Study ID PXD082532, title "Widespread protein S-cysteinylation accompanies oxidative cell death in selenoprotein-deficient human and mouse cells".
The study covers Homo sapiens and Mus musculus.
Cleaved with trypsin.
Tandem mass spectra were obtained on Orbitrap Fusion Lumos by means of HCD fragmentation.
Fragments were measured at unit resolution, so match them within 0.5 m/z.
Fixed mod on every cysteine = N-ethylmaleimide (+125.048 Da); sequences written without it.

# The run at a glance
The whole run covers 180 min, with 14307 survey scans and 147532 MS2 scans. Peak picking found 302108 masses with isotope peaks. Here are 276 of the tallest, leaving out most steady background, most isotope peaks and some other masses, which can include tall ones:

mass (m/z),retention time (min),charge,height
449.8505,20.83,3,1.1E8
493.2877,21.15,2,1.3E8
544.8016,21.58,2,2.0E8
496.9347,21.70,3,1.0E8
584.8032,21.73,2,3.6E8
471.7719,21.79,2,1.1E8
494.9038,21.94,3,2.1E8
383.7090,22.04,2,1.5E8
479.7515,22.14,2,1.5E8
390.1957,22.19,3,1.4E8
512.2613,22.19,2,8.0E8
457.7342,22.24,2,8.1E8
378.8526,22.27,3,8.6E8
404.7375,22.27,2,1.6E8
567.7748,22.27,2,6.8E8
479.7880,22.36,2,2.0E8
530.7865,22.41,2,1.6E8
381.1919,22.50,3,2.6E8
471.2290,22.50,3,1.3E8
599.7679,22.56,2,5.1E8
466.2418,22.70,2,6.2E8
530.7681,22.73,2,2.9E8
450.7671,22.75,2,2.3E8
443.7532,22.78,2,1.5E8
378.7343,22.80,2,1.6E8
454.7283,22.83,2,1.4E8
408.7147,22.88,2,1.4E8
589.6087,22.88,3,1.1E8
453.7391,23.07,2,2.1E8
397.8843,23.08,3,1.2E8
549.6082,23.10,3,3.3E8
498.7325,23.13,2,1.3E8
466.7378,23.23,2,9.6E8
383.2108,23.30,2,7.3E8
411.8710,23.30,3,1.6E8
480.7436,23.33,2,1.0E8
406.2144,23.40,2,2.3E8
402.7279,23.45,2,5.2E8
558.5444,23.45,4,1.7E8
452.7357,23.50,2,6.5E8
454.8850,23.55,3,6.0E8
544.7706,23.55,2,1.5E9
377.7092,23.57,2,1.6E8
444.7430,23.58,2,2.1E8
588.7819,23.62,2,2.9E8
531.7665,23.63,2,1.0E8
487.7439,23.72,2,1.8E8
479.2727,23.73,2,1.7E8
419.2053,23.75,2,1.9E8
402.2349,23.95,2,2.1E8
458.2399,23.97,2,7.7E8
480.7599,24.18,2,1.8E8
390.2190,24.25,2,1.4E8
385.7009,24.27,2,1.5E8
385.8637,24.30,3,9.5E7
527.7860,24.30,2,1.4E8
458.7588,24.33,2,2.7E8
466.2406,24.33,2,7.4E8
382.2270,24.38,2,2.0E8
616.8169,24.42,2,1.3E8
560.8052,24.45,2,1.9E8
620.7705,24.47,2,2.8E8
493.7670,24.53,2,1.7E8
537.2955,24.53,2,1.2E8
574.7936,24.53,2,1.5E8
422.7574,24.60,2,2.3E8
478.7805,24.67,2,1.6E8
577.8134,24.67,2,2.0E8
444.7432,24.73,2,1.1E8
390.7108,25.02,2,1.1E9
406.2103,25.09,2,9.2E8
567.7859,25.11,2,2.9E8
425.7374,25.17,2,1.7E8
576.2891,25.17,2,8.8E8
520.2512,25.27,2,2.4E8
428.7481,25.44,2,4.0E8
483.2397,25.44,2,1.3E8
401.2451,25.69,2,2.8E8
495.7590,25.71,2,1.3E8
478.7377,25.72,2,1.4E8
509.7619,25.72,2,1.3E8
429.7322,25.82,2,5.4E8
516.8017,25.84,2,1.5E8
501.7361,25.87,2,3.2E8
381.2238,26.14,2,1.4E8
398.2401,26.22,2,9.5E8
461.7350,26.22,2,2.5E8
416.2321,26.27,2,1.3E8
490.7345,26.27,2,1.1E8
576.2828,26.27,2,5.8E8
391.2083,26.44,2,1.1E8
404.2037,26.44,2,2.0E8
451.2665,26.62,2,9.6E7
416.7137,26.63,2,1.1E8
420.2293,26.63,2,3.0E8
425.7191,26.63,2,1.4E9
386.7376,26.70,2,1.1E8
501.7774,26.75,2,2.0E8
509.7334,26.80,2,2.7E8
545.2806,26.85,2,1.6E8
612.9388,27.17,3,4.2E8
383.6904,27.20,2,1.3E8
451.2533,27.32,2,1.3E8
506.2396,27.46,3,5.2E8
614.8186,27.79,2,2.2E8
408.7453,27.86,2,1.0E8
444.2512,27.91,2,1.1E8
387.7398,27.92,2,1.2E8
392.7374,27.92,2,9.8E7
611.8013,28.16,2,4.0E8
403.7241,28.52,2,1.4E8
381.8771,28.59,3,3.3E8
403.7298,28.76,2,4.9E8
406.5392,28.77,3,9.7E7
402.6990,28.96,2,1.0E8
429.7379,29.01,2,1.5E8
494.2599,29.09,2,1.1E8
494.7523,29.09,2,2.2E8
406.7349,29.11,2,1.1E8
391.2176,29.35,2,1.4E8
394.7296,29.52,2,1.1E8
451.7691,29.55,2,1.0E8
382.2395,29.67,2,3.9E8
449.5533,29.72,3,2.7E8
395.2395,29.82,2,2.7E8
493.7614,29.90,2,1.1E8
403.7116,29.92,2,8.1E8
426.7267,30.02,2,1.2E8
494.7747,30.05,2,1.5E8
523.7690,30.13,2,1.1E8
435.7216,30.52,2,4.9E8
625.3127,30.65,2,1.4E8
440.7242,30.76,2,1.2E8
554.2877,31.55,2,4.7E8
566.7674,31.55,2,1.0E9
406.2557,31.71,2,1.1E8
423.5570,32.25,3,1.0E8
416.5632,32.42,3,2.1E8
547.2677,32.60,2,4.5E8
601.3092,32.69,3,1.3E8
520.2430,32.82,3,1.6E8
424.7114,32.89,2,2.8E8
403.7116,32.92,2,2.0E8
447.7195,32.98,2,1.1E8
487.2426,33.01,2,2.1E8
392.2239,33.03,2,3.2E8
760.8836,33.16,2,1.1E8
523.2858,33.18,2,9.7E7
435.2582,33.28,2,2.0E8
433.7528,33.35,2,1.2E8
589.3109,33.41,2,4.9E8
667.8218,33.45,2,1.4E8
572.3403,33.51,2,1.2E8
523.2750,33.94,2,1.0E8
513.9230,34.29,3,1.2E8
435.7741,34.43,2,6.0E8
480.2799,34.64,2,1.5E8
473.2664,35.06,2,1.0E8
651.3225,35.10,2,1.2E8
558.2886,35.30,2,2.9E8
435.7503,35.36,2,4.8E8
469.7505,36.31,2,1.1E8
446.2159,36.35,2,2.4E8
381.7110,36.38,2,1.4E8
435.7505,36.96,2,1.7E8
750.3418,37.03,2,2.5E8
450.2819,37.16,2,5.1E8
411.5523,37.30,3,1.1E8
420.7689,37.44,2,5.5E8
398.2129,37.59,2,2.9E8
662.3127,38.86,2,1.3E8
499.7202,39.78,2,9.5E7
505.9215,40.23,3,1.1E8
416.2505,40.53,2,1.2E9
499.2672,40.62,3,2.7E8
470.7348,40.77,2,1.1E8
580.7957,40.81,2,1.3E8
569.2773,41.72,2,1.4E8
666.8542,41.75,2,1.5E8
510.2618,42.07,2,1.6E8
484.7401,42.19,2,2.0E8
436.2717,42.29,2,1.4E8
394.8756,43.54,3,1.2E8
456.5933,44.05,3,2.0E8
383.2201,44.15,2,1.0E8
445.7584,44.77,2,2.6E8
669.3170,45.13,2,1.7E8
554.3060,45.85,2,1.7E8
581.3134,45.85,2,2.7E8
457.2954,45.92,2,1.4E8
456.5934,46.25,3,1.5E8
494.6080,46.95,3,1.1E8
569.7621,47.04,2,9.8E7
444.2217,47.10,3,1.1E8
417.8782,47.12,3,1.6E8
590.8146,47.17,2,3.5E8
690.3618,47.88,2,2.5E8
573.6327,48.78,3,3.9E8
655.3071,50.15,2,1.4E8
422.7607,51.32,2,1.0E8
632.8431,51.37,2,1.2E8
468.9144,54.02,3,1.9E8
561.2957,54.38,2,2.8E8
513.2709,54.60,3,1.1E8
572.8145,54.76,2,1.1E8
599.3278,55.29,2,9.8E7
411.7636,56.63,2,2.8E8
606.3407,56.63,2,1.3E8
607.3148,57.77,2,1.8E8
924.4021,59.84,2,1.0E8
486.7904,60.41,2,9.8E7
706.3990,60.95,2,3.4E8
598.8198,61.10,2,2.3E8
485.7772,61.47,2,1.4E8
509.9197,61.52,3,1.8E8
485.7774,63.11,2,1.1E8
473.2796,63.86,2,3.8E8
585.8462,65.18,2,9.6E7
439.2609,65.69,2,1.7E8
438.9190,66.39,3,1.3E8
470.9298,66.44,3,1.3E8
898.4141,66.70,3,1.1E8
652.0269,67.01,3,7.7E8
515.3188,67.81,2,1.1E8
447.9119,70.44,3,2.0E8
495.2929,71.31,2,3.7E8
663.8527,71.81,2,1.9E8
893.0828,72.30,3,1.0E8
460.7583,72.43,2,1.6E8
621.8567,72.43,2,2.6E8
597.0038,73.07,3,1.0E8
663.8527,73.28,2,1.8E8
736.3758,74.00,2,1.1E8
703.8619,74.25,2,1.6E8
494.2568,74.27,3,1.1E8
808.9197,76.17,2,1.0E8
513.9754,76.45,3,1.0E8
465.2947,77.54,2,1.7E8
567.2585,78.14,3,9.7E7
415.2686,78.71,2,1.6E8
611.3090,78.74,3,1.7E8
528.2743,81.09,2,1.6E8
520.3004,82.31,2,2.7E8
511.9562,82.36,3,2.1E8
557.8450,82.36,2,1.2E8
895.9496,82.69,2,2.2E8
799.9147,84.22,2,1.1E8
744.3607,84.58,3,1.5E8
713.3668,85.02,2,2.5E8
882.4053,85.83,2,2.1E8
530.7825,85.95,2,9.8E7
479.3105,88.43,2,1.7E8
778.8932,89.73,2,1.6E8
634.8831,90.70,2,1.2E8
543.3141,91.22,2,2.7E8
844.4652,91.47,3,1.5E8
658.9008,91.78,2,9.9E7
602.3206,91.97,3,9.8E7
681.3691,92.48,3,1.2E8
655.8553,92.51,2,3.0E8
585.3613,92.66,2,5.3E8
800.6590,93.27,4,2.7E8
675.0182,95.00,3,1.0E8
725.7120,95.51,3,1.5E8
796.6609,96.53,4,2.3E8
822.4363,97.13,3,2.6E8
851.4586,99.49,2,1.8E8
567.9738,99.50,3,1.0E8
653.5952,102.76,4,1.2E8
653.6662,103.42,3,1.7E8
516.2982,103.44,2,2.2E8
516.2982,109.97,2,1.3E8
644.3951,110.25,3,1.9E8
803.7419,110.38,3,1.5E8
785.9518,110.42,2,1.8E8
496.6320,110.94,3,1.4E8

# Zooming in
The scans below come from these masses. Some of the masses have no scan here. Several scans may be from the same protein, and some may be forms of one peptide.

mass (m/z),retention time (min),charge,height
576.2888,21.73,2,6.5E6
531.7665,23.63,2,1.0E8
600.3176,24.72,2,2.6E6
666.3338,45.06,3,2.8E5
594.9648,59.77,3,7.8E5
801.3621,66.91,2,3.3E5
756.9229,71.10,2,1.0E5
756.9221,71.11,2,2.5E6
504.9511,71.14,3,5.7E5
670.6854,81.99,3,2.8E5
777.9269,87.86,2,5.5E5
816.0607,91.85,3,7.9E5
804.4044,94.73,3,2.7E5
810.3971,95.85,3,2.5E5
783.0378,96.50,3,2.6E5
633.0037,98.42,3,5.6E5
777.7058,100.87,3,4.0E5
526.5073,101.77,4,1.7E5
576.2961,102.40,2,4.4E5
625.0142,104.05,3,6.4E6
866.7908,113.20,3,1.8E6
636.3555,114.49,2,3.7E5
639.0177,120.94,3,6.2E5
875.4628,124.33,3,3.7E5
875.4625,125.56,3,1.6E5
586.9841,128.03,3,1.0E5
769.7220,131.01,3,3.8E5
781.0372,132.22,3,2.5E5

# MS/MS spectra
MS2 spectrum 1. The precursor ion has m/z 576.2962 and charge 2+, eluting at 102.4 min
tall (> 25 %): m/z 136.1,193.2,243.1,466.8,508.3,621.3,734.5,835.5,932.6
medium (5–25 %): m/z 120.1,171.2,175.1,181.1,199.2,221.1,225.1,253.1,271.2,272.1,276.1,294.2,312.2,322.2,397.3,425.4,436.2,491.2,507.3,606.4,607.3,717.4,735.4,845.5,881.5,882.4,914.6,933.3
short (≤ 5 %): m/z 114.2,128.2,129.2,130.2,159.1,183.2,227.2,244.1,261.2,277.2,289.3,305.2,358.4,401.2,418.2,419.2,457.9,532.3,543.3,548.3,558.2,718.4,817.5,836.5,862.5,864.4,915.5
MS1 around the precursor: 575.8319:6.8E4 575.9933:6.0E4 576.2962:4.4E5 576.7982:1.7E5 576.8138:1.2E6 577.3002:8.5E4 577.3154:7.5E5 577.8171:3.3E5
Putative peptide: (ac)-DLFQVAFNR, tentative, 60%
From: Cytoplasmic dynein 1 heavy chain 1 (DYNC1H1, Q14204, Homo sapiens), if the peptide is right
Assignments: 120.1 imm(F), 130.2 a1, 175.1 y1, 243.1 a2, 253.1 b2-H2O, 271.2 b2, 289.3 y2, 418.2 b3, 436.2 y3, 507.3 y4, 606.4 y5, 607.3 y5+i, 717.4 y6-NH3, 718.4 y6-NH3+i, 734.5 y6, 735.4 y6+i, 845.5 b7-H2O, 864.4 y7-NH3, 881.5 y7, 882.4 y7+i

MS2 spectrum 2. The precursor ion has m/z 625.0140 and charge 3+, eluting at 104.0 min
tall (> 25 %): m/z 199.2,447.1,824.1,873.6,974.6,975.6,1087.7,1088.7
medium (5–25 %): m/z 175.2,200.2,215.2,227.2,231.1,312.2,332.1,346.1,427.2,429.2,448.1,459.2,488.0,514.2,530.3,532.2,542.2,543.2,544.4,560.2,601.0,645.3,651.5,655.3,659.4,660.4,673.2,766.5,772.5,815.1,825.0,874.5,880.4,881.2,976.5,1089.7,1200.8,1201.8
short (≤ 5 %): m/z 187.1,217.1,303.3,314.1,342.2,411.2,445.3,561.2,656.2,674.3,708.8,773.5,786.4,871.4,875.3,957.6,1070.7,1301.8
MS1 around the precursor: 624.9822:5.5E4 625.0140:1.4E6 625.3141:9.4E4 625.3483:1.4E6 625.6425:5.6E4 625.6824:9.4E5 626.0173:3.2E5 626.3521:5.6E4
Putative peptide: ILDDDTIITTLENLKR, confident, 99%
From: Cytoplasmic dynein 1 heavy chain 1 (DYNC1H1, Q14204, Homo sapiens)
Assignments: 175.2 y1, 199.2 a2, 227.2 b2, 303.3 y2, 342.2 b3, 488.0 y8(2+), 530.3 y4, 544.4 y9(2+), 601.0 y10(2+), 645.3 a6, 651.5 y11(2+), 655.3 b6-H2O, 656.2 b6-H2O+i, 659.4 y5, 660.4 y5+i, 673.2 b6, 674.3 b6+i, 766.5 y13(2+), 772.5 y6, 773.5 y6+i, 786.4 b7, 815.1 y14-H2O(2+), 824.1 y14(2+), 873.6 y7, 874.5 y7+i, 880.4 y15(2+), 957.6 y8-NH3, 974.6 y8, 975.6 y8+i, 1070.7 y9-NH3, 1087.7 y9, 1088.7 y9+i, 1200.8 y10, 1201.8 y10+i, 1301.8 y11

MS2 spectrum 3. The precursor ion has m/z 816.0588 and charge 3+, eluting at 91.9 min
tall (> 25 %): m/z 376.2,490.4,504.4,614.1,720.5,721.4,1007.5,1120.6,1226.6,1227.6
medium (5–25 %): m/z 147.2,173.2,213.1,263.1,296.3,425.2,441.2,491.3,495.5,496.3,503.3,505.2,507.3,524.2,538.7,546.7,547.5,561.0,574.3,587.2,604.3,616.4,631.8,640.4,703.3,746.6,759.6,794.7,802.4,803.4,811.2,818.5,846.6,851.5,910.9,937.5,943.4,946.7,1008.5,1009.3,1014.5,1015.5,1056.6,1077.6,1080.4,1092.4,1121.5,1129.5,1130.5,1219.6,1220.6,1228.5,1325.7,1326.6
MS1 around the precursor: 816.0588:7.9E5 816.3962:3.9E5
Putative peptide: M(ox)DLEKPNYIVPDYMPVVYDK picked at isotope +1, doubtful, 35%; or M(ox)DLEKPN(deam)YIVPDYMPVVYDK, doubtful, 20%
From: Cytoplasmic dynein 1 heavy chain 1 (DYNC1H1, Q14204, Homo sapiens), if the peptide is right
Assignments for the first candidate: 147.2 y1, 213.1 y3(2+), 263.1 b2, 376.2 b3, 425.2 y3, 504.4 b8(2+), 507.3 y4-NH3, 524.2 y4, 561.0 b9(2+), 614.1 y10(2+), 720.5 y6, 721.4 y6+i, 851.5 y7, 1007.5 b8, 1008.5 b8+i, 1014.5 y8, 1015.5 y8+i, 1120.6 b9, 1121.5 b9+i, 1129.5 y9, 1130.5 y9+i, 1219.6 b10, 1220.6 b10+i, 1226.6 y10, 1227.6 y10+i, 1325.7 y11, 1326.6 y11+i

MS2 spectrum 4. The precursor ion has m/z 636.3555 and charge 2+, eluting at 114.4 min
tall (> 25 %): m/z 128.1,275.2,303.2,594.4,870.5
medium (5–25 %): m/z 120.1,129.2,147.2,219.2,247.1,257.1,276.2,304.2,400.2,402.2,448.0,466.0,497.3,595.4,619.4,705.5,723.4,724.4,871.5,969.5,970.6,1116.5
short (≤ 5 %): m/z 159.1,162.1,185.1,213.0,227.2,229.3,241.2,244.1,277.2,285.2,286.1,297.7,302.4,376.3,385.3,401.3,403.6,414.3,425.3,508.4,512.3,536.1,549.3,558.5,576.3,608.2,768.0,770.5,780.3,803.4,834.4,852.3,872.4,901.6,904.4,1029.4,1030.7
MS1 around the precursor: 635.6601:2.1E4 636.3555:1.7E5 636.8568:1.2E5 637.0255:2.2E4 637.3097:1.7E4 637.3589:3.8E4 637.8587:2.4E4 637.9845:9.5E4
Putative peptide: (ac)-IFVFEPPPGVK, fairly confident, 90%
From: Cytoplasmic dynein 1 heavy chain 1 (DYNC1H1, Q14204, Homo sapiens)
Assignments: 120.1 imm(F), 128.1 a1, 147.2 y1, 275.2 a2, 297.7 y6(2+), 303.2 y3 or b2, 400.2 y4, 401.3 y4+i, 402.2 b3, 497.3 y5, 549.3 b4, 576.3 y6-H2O, 594.4 y6, 595.4 y6+i, 723.4 y7, 870.5 y8, 871.5 y8+i, 872.4 b7, 969.5 y9 or b8

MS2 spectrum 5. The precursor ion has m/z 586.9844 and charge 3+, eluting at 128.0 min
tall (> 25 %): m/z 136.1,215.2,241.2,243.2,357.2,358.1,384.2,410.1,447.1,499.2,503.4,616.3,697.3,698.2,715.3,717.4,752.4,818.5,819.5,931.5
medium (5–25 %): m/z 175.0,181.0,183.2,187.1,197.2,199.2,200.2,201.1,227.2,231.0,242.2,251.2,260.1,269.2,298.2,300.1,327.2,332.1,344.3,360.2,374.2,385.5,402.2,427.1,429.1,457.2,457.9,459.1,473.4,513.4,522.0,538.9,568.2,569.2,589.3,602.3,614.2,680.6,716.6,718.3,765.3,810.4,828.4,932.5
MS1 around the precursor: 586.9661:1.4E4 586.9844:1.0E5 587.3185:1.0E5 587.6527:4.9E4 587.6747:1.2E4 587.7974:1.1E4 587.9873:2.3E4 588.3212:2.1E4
Putative peptide: (ac)-ILDDDTIITTLENLK, fairly confident, 85%
From: Cytoplasmic dynein 1 heavy chain 1 (DYNC1H1, Q14204, Homo sapiens)
Assignments: 241.2 a2, 243.2 y2-NH3, 251.2 b2-H2O, 260.1 y2, 269.2 b2, 357.2 y3-NH3, 358.1 b6(2+), 374.2 y3, 384.2 b3, 499.2 b4, 503.4 y4, 522.0 b9(2+), 614.2 b5, 616.3 y5, 697.3 b6-H2O, 698.2 b6-H2O+i, 715.3 b6, 717.4 y6, 718.3 y6+i, 810.4 b7-H2O, 818.5 y7, 819.5 y7+i, 828.4 b7, 931.5 y8, 932.5 y8+i

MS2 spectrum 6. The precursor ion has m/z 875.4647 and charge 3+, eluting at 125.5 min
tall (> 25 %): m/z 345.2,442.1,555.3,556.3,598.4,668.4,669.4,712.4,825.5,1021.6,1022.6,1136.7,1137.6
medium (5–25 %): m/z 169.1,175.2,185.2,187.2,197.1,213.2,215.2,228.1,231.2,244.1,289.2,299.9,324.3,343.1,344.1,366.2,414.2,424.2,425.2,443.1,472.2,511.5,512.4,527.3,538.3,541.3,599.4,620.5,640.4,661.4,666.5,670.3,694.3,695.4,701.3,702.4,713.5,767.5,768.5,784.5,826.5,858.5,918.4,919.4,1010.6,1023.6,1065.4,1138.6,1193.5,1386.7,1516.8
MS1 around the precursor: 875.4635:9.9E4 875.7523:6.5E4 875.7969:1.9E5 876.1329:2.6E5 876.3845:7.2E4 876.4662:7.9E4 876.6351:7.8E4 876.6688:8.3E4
Putative peptide: (+26)-FGNPLLVQDVESYDPVLNPVLNR, fairly confident, 90%
From: Cytoplasmic dynein 1 heavy chain 1 (DYNC1H1, Q14204, Homo sapiens)
Assignments: 175.2 y1, 213.2 b2-H2O, 231.2 b2, 289.2 y2, 299.9 y5(2+), 345.2 b3, 424.2 b4-H2O, 442.1 b4, 443.1 b4+i, 511.5 y9(2+), 527.3 a5, 538.3 b5-NH3, 555.3 b5, 556.3 b5+i, 598.4 y5, 599.4 y5+i, 640.4 a6, 668.4 b6, 669.4 b6+i, 694.3 y12(2+) or y6-H2O, 712.4 y6, 713.5 y6+i, 767.5 b7, 768.5 b7+i, 825.5 y7, 826.5 y7+i, 1010.6 b9, 1021.6 y9, 1022.6 y9+i, 1136.7 y10, 1386.7 y12

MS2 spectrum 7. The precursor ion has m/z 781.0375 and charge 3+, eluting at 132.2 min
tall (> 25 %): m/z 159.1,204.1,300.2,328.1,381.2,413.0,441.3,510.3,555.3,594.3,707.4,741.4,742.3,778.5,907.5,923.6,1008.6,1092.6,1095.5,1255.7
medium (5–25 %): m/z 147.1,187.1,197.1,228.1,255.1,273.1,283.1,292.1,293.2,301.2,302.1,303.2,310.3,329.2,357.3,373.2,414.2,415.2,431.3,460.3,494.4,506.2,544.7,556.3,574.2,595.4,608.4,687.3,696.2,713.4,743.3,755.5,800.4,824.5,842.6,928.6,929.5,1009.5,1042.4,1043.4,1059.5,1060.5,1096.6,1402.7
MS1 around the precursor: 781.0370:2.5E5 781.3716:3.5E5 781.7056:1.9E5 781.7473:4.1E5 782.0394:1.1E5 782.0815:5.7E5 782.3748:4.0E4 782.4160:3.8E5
Putative peptide: CVLNWFGDWSTEALYQVGK, confident, 99%
From: Cytoplasmic dynein 1 heavy chain 1 (DYNC1H1, Q14204, Homo sapiens)
Assignments: 147.1 y1, 159.1 imm(W), 187.1 y2-NH3, 204.1 y2, 300.2 a2, 303.2 y3, 328.1 b2, 414.2 y4-NH3, 431.3 y4, 441.3 b3, 555.3 b4, 556.3 b4+i, 594.3 y5, 595.4 y5+i, 707.4 y6, 713.4 a5, 741.4 b5, 742.3 b5+i, 778.5 y7, 907.5 y8, 1008.6 y9, 1009.5 y9+i, 1042.4 b8-H2O, 1095.5 y10, 1096.6 y10+i

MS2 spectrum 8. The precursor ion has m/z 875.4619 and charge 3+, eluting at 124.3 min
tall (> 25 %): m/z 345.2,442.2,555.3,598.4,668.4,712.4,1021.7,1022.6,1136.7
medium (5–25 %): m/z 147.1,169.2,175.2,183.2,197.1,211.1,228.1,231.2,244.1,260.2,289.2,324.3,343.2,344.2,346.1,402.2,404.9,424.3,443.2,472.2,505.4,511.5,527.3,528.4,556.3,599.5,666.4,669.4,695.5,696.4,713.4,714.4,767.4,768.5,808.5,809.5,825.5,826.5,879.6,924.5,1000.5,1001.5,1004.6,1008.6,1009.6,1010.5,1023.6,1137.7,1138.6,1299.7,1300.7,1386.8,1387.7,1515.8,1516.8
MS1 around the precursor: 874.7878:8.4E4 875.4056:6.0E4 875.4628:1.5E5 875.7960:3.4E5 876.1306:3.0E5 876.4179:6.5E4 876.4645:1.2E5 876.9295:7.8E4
Same precursor as scan 6. The peaks in common include scan 6's y2, y5, y6, y7, y9, y9(2+), y10 and y12.
Putative peptide: (+26)-FGNPLLVQDVESYDPVLNPVLNR, fairly confident, 90%
From: Cytoplasmic dynein 1 heavy chain 1 (DYNC1H1, Q14204, Homo sapiens)
Assignments: 175.2 y1, 231.2 b2, 289.2 y2, 345.2 b3, 402.2 y3, 442.2 b4, 443.2 b4+i, 511.5 y9(2+), 527.3 a5, 555.3 b5, 556.3 b5+i, 598.4 y5, 599.5 y5+i, 668.4 b6, 669.4 b6+i, 695.5 y6-NH3, 712.4 y6, 713.4 y6+i, 767.4 b7, 768.5 b7+i, 825.5 y7, 826.5 y7+i, 924.5 y8, 1004.6 y9-NH3, 1021.7 y9, 1022.6 y9+i, 1136.7 y10, 1137.7 y10+i, 1299.7 y11, 1300.7 y11+i, 1386.8 y12, 1387.7 y12+i, 1515.8 y13, 1516.8 y13+i

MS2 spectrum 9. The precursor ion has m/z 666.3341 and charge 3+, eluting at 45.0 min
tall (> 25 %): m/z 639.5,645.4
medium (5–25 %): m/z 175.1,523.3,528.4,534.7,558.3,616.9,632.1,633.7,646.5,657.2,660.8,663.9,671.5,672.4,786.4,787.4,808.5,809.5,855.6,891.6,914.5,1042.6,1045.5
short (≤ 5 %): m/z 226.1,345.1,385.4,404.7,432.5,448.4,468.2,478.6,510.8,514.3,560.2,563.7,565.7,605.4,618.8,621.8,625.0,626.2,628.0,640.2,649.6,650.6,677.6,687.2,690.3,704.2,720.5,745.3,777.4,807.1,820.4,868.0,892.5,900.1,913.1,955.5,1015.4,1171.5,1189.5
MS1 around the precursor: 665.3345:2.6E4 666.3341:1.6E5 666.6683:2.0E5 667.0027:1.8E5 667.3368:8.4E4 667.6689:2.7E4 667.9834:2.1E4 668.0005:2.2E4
Putative peptide: (ac)-RSELEEQQM(ox)HLNVGLR, leaning, 70%
From: Cytoplasmic dynein 1 heavy chain 1 (DYNC1H1, Q14204, Homo sapiens), if the peptide is right
Assignments: 175.1 y1, 558.3 y5, 639.5 b5-H2O, 663.9 b10(2+), 671.5 y6, 672.4 y6+i, 720.5 b11(2+), 777.4 b12(2+), 786.4 b6, 808.5 y7, 900.1 y15(2+), 914.5 b7, 955.5 y8, 1042.6 b8, 1189.5 b9

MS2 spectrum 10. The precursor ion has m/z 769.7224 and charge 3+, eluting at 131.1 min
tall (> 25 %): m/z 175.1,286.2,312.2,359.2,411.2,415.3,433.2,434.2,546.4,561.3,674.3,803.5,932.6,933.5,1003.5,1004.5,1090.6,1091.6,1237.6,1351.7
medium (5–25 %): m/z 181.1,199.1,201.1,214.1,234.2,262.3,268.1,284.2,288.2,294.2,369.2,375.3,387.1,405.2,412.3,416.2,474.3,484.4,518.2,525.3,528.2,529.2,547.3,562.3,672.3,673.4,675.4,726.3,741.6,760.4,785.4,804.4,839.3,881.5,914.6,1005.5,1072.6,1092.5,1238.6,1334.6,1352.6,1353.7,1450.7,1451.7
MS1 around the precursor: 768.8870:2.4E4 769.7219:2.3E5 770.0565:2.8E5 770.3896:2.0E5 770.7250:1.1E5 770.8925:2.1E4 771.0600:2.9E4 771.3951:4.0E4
Putative peptide: (ac)-ENFIPTIVNFSAEEISDAIR, leaning, 65%
From: Cytoplasmic dynein 1 heavy chain 1 (DYNC1H1, Q14204, Homo sapiens), if the peptide is right
Assignments: 175.1 y1, 268.1 b2-H2O, 286.2 b2, 288.2 y2, 359.2 y3, 405.2 a3, 415.3 b3-H2O, 416.2 b3-H2O+i, 433.2 b3, 434.2 b3+i, 474.3 y4, 518.2 a4, 528.2 b4-H2O, 561.3 y5, 562.3 y5+i, 674.3 y6, 675.4 y6+i, 726.3 b6-H2O or y13(2+), 785.4 y7-H2O, 803.5 y7, 804.4 y7+i, 881.5 y16(2+), 932.6 y8, 933.5 y8+i, 1003.5 y9, 1004.5 y9+i, 1090.6 y10, 1091.6 y10+i, 1237.6 y11, 1238.6 y11+i, 1334.6 y12-NH3, 1351.7 y12, 1352.6 y12+i, 1450.7 y13, 1451.7 y13+i

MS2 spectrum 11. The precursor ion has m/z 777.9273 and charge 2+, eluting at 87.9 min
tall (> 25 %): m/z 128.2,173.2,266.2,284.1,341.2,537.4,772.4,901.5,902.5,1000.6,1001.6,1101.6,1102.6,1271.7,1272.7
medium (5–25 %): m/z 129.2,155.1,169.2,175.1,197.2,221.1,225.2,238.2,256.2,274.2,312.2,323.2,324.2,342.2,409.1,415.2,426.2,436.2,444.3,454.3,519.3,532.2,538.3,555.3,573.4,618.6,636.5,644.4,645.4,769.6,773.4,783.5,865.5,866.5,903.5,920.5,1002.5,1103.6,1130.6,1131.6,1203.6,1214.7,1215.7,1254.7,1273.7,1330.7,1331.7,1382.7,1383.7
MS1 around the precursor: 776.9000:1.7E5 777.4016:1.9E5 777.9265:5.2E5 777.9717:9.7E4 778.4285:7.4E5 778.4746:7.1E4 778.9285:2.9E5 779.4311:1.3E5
Putative peptide: (ac)-IQGLTVEQAEAVVR, leaning, 75%
From: Cytoplasmic dynein 1 heavy chain 1 (DYNC1H1, Q14204, Homo sapiens), if the peptide is right
Assignments: 128.2 a1, 175.1 y1, 256.2 a2 or y2-H2O, 266.2 b2-H2O, 274.2 y2, 284.1 b2, 323.2 b3-H2O, 341.2 b3, 426.2 a4 or y4-H2O, 436.2 b4-H2O, 444.3 y4, 454.3 b4, 537.4 b5-H2O, 555.3 b5, 573.4 y5, 636.5 y12(2+) or b6-H2O, 644.4 y6, 645.4 y6+i, 772.4 y7, 773.4 y7+i, 783.5 b7, 901.5 y8, 902.5 y8+i, 1000.6 y9, 1001.6 y9+i, 1101.6 y10, 1102.6 y10+i, 1214.7 y11, 1215.7 y11+i, 1254.7 y12-NH3, 1271.7 y12, 1272.7 y12+i, 1382.7 y13-NH3, 1383.7 y13-NH3+i

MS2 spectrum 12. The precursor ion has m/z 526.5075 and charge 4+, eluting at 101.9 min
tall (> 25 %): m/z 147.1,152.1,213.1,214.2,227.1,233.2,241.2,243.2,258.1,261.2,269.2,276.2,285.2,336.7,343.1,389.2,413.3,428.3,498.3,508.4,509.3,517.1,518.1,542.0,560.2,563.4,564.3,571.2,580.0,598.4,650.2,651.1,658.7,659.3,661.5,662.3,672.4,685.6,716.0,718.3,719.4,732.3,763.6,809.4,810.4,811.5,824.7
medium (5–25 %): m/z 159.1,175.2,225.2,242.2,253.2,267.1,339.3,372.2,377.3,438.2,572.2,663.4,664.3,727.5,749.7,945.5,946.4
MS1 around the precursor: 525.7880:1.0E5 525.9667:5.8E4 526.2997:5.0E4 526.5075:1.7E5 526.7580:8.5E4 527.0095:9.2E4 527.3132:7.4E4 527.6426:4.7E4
Putative peptide: (ac)-HYLDFINHYANLFHEK, leaning, 80%
From: Cytoplasmic dynein 1 heavy chain 1 (DYNC1H1, Q14204, Homo sapiens), if the peptide is right
Assignments: 147.1 y1, 152.1 a1, 276.2 y2, 343.1 b2, 413.3 y3, 428.3 a3, 438.2 b3-H2O, 542.0 b8(2+), 560.2 y4, 571.2 b4, 572.2 b4+i, 580.0 y9(2+), 658.7 b10(2+), 716.0 b11(2+), 718.3 b5, 719.4 b5+i, 824.7 y13(2+), 945.5 b7

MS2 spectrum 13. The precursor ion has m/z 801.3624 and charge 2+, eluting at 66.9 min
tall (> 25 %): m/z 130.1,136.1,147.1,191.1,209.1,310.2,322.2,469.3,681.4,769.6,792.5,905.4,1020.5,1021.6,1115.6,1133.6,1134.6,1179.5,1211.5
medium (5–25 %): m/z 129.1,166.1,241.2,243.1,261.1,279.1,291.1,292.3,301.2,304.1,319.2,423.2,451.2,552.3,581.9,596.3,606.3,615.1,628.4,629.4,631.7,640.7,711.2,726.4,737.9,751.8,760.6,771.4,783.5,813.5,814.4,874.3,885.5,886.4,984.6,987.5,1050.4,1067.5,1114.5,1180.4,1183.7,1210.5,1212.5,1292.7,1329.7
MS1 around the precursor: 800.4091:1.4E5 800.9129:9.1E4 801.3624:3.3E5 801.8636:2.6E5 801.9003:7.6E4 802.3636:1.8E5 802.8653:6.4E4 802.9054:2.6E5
Putative peptide: EGLM(ox)LDSHEELYK + a sodium ion in place of a proton (+21.982 Da) (site open), fairly confident, 90%
From: Cytoplasmic dynein 1 heavy chain 1 (DYNC1H1, Q14204, Homo sapiens)
Assignments: 129.1 y1-H2O, 130.1 y1-NH3, 136.1 imm(Y), 147.1 y1, 191.1 b2-H2O, 209.1 b2, 304.1 b3-H2O, 310.2 y2, 322.2 b3, 423.2 y3, 451.2 b4-H2O, 469.3 b4, 552.3 y4, 640.7 y10(2+), 681.4 y5, 792.5 parent-H2O(2+), 905.4 y7, 1020.5 y8, 1021.6 y8+i, 1050.4 b9, 1115.6 y9-H2O, 1133.6 y9, 1134.6 y9+i, 1179.5 b10, 1180.4 b10+i, 1292.7 b11

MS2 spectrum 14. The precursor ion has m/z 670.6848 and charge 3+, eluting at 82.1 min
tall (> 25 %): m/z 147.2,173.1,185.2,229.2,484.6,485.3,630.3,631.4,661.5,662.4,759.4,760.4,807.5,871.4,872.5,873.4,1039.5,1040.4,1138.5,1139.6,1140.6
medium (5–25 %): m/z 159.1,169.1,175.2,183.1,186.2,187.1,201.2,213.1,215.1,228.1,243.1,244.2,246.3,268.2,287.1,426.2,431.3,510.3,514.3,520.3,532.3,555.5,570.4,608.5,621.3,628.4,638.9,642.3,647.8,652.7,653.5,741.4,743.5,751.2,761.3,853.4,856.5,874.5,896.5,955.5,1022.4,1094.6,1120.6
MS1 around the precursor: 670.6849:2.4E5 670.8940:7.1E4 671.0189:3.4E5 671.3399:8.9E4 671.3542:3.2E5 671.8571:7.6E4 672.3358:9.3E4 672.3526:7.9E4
Putative peptide: (ac)-EDLDKVEPAVIEAQNAVK, fairly confident, 85%
From: Cytoplasmic dynein 1 heavy chain 1 (DYNC1H1, Q14204, Homo sapiens)
Assignments: 147.2 y1, 159.1 y3(2+), 228.1 y2-H2O, 229.2 y2-NH3, 246.3 y2, 287.1 b2, 431.3 y4, 520.3 b9(2+), 570.4 y11(2+), 630.3 y6, 741.4 y7-H2O, 759.4 y7, 760.4 y7+i, 853.4 b7-H2O or y16-H2O(2+), 871.4 b7, 872.5 y8, 873.4 y8+i, 1039.5 b9, 1040.4 b9+i, 1138.5 b10, 1139.6 y11

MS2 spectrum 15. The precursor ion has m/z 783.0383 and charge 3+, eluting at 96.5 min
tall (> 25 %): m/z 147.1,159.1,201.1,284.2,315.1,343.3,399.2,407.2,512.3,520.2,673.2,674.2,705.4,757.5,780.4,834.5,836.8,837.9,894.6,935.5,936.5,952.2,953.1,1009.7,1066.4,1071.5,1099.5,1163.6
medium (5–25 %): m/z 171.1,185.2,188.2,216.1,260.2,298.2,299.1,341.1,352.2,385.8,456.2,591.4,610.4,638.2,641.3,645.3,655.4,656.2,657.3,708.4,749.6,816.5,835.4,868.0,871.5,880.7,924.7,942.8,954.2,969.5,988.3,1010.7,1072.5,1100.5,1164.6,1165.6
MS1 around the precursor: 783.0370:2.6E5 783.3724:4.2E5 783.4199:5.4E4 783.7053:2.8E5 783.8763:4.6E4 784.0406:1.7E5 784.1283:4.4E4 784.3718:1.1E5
Putative peptide: WQASSLPADDLCTENAIM(ox)LK, confident, 99%
From: Cytoplasmic dynein 1 heavy chain 1 (DYNC1H1, Q14204, Homo sapiens)
Assignments: 147.1 y1, 159.1 imm(W), 260.2 y2, 298.2 b2-NH3, 315.1 b2, 385.8 b7(2+), 407.2 y3, 456.2 b4-NH3, 520.2 y4, 591.4 y5, 645.3 a6, 655.4 b6-H2O, 656.2 b6-NH3, 673.2 b6, 705.4 y6, 757.5 b13(2+), 780.4 y13-H2O(2+), 816.5 y7-H2O, 834.5 y7, 835.4 y7+i, 837.9 y14(2+), 894.6 y15(2+), 935.5 y8, 936.5 y8+i, 1071.5 b10, 1072.5 b10+i, 1163.6 y9, 1164.6 y9+i

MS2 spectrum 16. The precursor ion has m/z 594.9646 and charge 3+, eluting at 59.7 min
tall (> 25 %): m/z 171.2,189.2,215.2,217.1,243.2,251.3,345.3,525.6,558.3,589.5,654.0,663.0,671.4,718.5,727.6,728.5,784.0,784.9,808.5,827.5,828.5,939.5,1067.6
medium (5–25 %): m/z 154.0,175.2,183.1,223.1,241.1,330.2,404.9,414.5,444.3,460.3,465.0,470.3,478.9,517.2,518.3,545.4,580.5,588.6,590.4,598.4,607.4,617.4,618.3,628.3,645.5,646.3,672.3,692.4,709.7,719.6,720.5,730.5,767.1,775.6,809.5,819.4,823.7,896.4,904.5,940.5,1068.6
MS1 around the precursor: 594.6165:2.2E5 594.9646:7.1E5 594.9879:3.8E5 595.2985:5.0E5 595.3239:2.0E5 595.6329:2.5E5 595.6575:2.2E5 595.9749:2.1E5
Putative peptide: SELEEQQMHLNVGLR, confident, 99%
From: Cytoplasmic dynein 1 heavy chain 1 (DYNC1H1, Q14204, Homo sapiens)
Assignments: 175.2 y1, 189.2 a2, 217.1 b2, 330.2 b3, 345.3 y3, 404.9 y7(2+), 444.3 y4, 470.3 y8(2+), 558.3 y5, 598.4 y10(2+), 663.0 y11(2+), 671.4 y6, 672.3 y6+i, 727.6 y12(2+), 784.0 y13(2+), 808.5 y7, 809.5 y7+i, 939.5 y8, 940.5 y8+i, 1067.6 y9, 1068.6 y9+i

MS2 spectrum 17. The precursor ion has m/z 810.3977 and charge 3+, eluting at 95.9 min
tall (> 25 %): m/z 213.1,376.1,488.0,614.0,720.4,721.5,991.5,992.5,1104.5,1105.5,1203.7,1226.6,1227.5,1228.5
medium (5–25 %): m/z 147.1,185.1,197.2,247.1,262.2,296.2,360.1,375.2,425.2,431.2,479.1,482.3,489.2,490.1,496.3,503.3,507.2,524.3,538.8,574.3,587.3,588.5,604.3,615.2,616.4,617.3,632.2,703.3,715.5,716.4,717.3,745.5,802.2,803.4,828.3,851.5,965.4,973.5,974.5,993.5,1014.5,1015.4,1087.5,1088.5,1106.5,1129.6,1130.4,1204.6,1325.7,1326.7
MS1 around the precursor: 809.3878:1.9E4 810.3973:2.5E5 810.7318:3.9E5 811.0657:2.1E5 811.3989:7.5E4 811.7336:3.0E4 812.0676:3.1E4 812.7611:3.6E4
Putative peptide: MDLEKPNYIVPDYMPVVYDK, confident, 99%
From: Cytoplasmic dynein 1 heavy chain 1 (DYNC1H1, Q14204, Homo sapiens)
Assignments: 147.1 y1, 213.1 y3(2+), 247.1 b2, 262.2 y2, 360.1 b3, 425.2 y3, 496.3 b8(2+), 507.2 y4-NH3, 524.3 y4, 614.0 y10(2+), 703.3 y6-NH3, 720.4 y6, 721.5 y6+i, 828.3 b7, 851.5 y7, 973.5 b8-H2O, 974.5 b8-NH3, 991.5 b8, 992.5 b8+i, 1014.5 y8, 1015.4 y8+i, 1087.5 b9-NH3, 1104.5 b9, 1105.5 b9+i, 1129.6 y9, 1130.4 y9+i, 1203.7 b10, 1204.6 b10+i, 1226.6 y10, 1227.5 y10+i, 1325.7 y11, 1326.7 y11+i

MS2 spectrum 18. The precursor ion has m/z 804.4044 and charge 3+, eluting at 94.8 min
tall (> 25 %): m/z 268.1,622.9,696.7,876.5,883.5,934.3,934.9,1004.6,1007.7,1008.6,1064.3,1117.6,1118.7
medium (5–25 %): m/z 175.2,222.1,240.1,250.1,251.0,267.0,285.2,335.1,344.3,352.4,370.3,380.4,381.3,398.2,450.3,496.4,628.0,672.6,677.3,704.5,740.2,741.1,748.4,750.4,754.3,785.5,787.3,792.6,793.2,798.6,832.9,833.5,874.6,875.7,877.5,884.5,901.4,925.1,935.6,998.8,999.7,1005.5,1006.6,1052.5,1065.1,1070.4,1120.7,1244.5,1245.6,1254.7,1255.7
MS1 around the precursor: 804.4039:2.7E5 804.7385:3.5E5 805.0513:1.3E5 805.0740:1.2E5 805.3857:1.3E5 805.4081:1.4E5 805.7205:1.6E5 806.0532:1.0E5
Putative peptide: (ac)-QNLFTTWSHHLQQANIQFR, tentative, 50%
From: Cytoplasmic dynein 1 heavy chain 1 (DYNC1H1, Q14204, Homo sapiens), if the peptide is right
Assignments: 175.2 y1, 268.1 b2-NH3, 285.2 b2, 370.3 a3, 398.2 b3, 450.3 y3, 622.9 y15(3+), 628.0 y10(2+), 677.3 y5, 696.7 y11(2+), 704.5 b11(2+), 740.2 y12(2+), 748.4 y6, 798.6 parent-H2O(3+), 832.9 y13(2+) or b13(2+), 874.6 y14-H2O(2+), 876.5 y7, 877.5 y7+i, 883.5 y14(2+), 925.1 b15(2+) or y15-H2O(2+), 934.3 y15(2+), 1004.6 y8, 1005.5 y8+i, 1007.7 y16(2+), 1064.3 y17(2+), 1117.6 y9, 1254.7 y10, 1255.7 y10+i

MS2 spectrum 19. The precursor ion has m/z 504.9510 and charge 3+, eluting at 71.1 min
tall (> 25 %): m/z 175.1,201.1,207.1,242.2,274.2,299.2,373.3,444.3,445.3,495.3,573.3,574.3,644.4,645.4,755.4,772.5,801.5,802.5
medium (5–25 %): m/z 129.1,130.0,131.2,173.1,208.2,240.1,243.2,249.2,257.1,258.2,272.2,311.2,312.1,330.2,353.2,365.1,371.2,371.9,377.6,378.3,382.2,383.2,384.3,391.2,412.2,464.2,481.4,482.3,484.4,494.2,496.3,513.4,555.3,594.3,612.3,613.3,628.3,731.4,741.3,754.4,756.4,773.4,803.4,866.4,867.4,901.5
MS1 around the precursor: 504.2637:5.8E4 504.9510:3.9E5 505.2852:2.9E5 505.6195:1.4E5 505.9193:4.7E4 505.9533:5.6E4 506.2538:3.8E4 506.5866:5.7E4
Putative peptide: IQGLTVEQAEAVVR, confident, 99%
From: Cytoplasmic dynein 1 heavy chain 1 (DYNC1H1, Q14204, Homo sapiens)
Assignments: 175.1 y1, 242.2 b2, 257.1 y2-NH3 or b5(2+), 274.2 y2, 299.2 b3, 371.2 b7(2+), 373.3 y3, 412.2 b4, 444.3 y4, 445.3 y4+i, 495.3 b5-H2O, 513.4 b5, 555.3 y5-H2O, 573.3 y5, 574.3 y5+i, 594.3 b6-H2O, 612.3 b6, 613.3 b6+i, 644.4 y6, 645.4 y6+i, 755.4 y7-NH3, 756.4 y7-NH3+i, 772.5 y7, 773.4 y7+i, 901.5 y8

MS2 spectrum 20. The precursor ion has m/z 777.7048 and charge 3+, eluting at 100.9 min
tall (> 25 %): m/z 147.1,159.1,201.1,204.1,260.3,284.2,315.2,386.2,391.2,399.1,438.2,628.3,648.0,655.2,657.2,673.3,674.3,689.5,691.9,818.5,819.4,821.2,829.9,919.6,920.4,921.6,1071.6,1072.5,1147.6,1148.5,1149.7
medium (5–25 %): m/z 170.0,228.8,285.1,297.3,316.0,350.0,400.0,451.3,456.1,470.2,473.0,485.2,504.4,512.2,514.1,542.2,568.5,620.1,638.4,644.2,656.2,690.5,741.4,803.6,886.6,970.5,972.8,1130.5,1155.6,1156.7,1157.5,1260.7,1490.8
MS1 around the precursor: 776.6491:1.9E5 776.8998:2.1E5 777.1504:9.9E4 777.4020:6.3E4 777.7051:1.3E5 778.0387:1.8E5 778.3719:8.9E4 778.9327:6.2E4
Relative to scan 15, the neutral mass is about 16.00 Da lighter. The peaks in common include that scan's b2, b6, b10, y1 and y2. Shifted by that mass: that scan's y3 to 391.2, y4 to 504.4, y6 to 689.5, y7 to 818.5, y8 to 919.6.
Putative peptide: WQASSLPADDLCTENAIMLK, confident, 99%
From: Cytoplasmic dynein 1 heavy chain 1 (DYNC1H1, Q14204, Homo sapiens)
Assignments: 147.1 y1, 159.1 imm(W), 260.3 y2, 315.2 b2, 386.2 b3, 391.2 y3, 504.4 y4, 542.2 b5-H2O, 673.3 b6, 674.3 b6+i, 689.5 y6, 690.5 y6+i, 818.5 y7, 829.9 y14(2+), 886.6 y15(2+), 919.6 y8, 920.4 y8+i, 1071.6 b10, 1130.5 y9-NH3, 1147.6 y9, 1148.5 y9+i, 1260.7 y10, 1490.8 y12

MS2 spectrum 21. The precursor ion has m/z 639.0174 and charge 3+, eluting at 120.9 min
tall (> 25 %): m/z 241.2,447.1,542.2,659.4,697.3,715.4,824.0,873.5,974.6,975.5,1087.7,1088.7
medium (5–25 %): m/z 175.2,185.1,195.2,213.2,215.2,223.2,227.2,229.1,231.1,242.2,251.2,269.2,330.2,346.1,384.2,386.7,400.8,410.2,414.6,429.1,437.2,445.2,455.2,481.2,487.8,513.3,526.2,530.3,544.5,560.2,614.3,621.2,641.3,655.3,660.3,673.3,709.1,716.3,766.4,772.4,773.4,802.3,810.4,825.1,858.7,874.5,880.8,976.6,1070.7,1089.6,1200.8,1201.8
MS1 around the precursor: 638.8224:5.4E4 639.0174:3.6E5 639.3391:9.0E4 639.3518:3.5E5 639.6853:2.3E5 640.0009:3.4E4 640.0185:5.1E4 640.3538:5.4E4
Against scan 2, the neutral mass is about 42.01 Da heavier. The peaks in common include that scan's y8, y8(2+), y9, y9(2+), y10, y13(2+), y14(2+) and y15(2+). Shifted by that mass: scan 2's b2 to 269.2, b3 to 384.2, b6 to 715.4.
Putative peptide: (ac)-ILDDDTIITTLENLKR, fairly confident, 85%
From: Cytoplasmic dynein 1 heavy chain 1 (DYNC1H1, Q14204, Homo sapiens)
Assignments: 175.2 y1, 241.2 a2, 251.2 b2-H2O, 269.2 b2, 330.2 y5(2+), 384.2 b3, 386.7 y6(2+), 437.2 y7(2+), 481.2 b4-H2O, 487.8 y8(2+), 530.3 y4, 544.5 y9(2+), 614.3 b5, 641.3 y5-H2O, 659.4 y5, 660.3 y5+i, 697.3 b6-H2O, 709.1 y12(2+), 715.4 b6, 716.3 b6+i, 766.4 y13(2+), 772.4 y6, 773.4 y6+i, 810.4 b7-H2O, 824.0 y14(2+), 873.5 y7, 874.5 y7+i, 880.8 y15(2+), 974.6 y8, 975.5 y8+i, 1070.7 y9-NH3, 1087.7 y9, 1088.7 y9+i, 1200.8 y10, 1201.8 y10+i

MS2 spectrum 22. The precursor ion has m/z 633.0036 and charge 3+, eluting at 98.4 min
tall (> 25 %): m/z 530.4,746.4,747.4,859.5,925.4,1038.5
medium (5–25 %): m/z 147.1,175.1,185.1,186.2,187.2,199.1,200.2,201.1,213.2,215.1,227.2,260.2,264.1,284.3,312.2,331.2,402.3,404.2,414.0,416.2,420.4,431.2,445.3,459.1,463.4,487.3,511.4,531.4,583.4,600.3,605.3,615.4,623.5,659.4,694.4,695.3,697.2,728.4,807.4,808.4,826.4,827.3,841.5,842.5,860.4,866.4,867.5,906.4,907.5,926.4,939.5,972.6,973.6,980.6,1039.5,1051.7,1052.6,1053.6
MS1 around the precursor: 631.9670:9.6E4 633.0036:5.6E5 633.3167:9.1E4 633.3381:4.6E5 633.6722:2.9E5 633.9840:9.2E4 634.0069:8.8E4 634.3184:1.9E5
Putative peptide: (ac)-YKEEYAVLISEAQAIK, fairly confident, 90%
From: Cytoplasmic dynein 1 heavy chain 1 (DYNC1H1, Q14204, Homo sapiens)
Assignments: 147.1 y1, 260.2 y2, 331.2 y3, 445.3 b3-H2O, 463.4 b7(2+) or b3, 530.4 y5, 531.4 y5+i, 659.4 y6, 728.4 y7-H2O, 746.4 y7, 747.4 y7+i, 826.4 b6, 827.3 b6+i, 859.5 y8, 860.4 y8+i, 907.5 b7-H2O, 925.4 b7, 926.4 b7+i, 972.6 y9, 973.6 y9+i, 1038.5 b8, 1039.5 b8+i

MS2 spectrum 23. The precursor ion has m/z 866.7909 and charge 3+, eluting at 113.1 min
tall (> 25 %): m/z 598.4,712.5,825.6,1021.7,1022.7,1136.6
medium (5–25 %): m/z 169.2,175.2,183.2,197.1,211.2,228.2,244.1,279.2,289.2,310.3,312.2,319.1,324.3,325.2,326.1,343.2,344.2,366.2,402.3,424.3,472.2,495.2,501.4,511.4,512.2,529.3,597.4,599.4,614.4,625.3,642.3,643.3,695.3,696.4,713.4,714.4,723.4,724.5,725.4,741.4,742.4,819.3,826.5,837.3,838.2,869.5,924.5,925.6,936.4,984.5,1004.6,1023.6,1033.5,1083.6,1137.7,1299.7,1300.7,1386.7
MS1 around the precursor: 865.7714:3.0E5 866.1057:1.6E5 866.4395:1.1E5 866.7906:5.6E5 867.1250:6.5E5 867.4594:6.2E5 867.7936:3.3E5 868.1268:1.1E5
Compared with scan 8, the neutral mass is about 26.01 Da lighter. Shared peaks include scan 8's y5, y6, y7, y8, y9, y9(2+), y10 and y12. Shifted by that mass: scan 8's b3 to 319.1, b5 to 529.3, b6 to 642.3, b7 to 741.4.
Putative peptide: FGNPLLVQDVESYDPVLNPVLNR, confident, 99%
From: Cytoplasmic dynein 1 heavy chain 1 (DYNC1H1, Q14204, Homo sapiens)
Assignments: 175.2 y1, 289.2 y2, 319.1 b3, 402.3 y3, 501.4 y4, 511.4 y9(2+), 529.3 b5, 598.4 y5, 599.4 y5+i, 614.4 a6, 625.3 b6-NH3, 642.3 b6, 643.3 b6+i, 695.3 y6-NH3, 712.5 y6, 713.4 y6+i, 724.5 b7-NH3, 741.4 b7, 742.4 b7+i, 825.6 y7, 826.5 y7+i, 869.5 b8, 924.5 y8, 984.5 b9, 1004.6 y9-NH3, 1021.7 y9, 1022.7 y9+i, 1083.6 b10, 1136.6 y10, 1137.7 y10+i, 1386.7 y12

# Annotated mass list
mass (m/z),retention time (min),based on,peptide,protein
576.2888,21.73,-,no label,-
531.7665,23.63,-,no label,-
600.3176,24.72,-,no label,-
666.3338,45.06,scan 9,(ac)-RSELEEQQM(ox)HLNVGLR (uncertain),"DYNC1H1, if the peptide is right"
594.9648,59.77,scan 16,SELEEQQMHLNVGLR,DYNC1H1
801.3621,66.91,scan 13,EGLM(ox)LDSHEELYK + a sodium ion in place of a proton (+21.982 Da) (site open),DYNC1H1
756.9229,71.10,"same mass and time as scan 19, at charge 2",IQGLTVEQAEAVVR,DYNC1H1
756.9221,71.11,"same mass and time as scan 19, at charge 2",IQGLTVEQAEAVVR,DYNC1H1
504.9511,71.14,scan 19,IQGLTVEQAEAVVR,DYNC1H1
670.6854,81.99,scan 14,(ac)-EDLDKVEPAVIEAQNAVK,DYNC1H1
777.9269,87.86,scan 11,(ac)-IQGLTVEQAEAVVR (uncertain),"DYNC1H1, if the peptide is right"
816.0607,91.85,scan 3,M(ox)DLEKPNYIVPDYMPVVYDK picked at isotope +1 (only a guess),"DYNC1H1, if the peptide is right"
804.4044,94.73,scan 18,(ac)-QNLFTTWSHHLQQANIQFR (uncertain),"DYNC1H1, if the peptide is right"
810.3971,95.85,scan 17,MDLEKPNYIVPDYMPVVYDK,DYNC1H1
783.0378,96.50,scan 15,WQASSLPADDLCTENAIM(ox)LK,DYNC1H1
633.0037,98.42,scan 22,(ac)-YKEEYAVLISEAQAIK,DYNC1H1
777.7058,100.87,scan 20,WQASSLPADDLCTENAIMLK,DYNC1H1
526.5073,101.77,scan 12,(ac)-HYLDFINHYANLFHEK (uncertain),"DYNC1H1, if the peptide is right"
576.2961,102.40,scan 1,(ac)-DLFQVAFNR (uncertain),"DYNC1H1, if the peptide is right"
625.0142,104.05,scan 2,ILDDDTIITTLENLKR,DYNC1H1
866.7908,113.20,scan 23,FGNPLLVQDVESYDPVLNPVLNR,DYNC1H1
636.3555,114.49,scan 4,(ac)-IFVFEPPPGVK,DYNC1H1
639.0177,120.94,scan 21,(ac)-ILDDDTIITTLENLKR,DYNC1H1
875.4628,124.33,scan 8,(+26)-FGNPLLVQDVESYDPVLNPVLNR,DYNC1H1
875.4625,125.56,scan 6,(+26)-FGNPLLVQDVESYDPVLNPVLNR,DYNC1H1
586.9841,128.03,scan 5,(ac)-ILDDDTIITTLENLK,DYNC1H1
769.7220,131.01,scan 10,(ac)-ENFIPTIVNFSAEEISDAIR (uncertain),"DYNC1H1, if the peptide is right"
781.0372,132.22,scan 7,CVLNWFGDWSTEALYQVGK,DYNC1H1

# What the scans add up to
- Scans 2, 4, 5, 6, 7, 8, 13, 14, 15, 16, 17, 19, 20, 21, 22 and 23: 12 peptides of Cytoplasmic dynein 1 heavy chain 1 (DYNC1H1, Q14204, Homo sapiens). These scans cover residues 3040-3052, 3089-3107, 3113-3132, 3192-3206, 3280-3297, 3447-3462, 3562-3581, 3629-3651, 3760-3775, 3924-3937 and 4144-4154 of its 4646 residues. Scans 1, 3, 9, 10, 11, 12 and 18 may belong here too.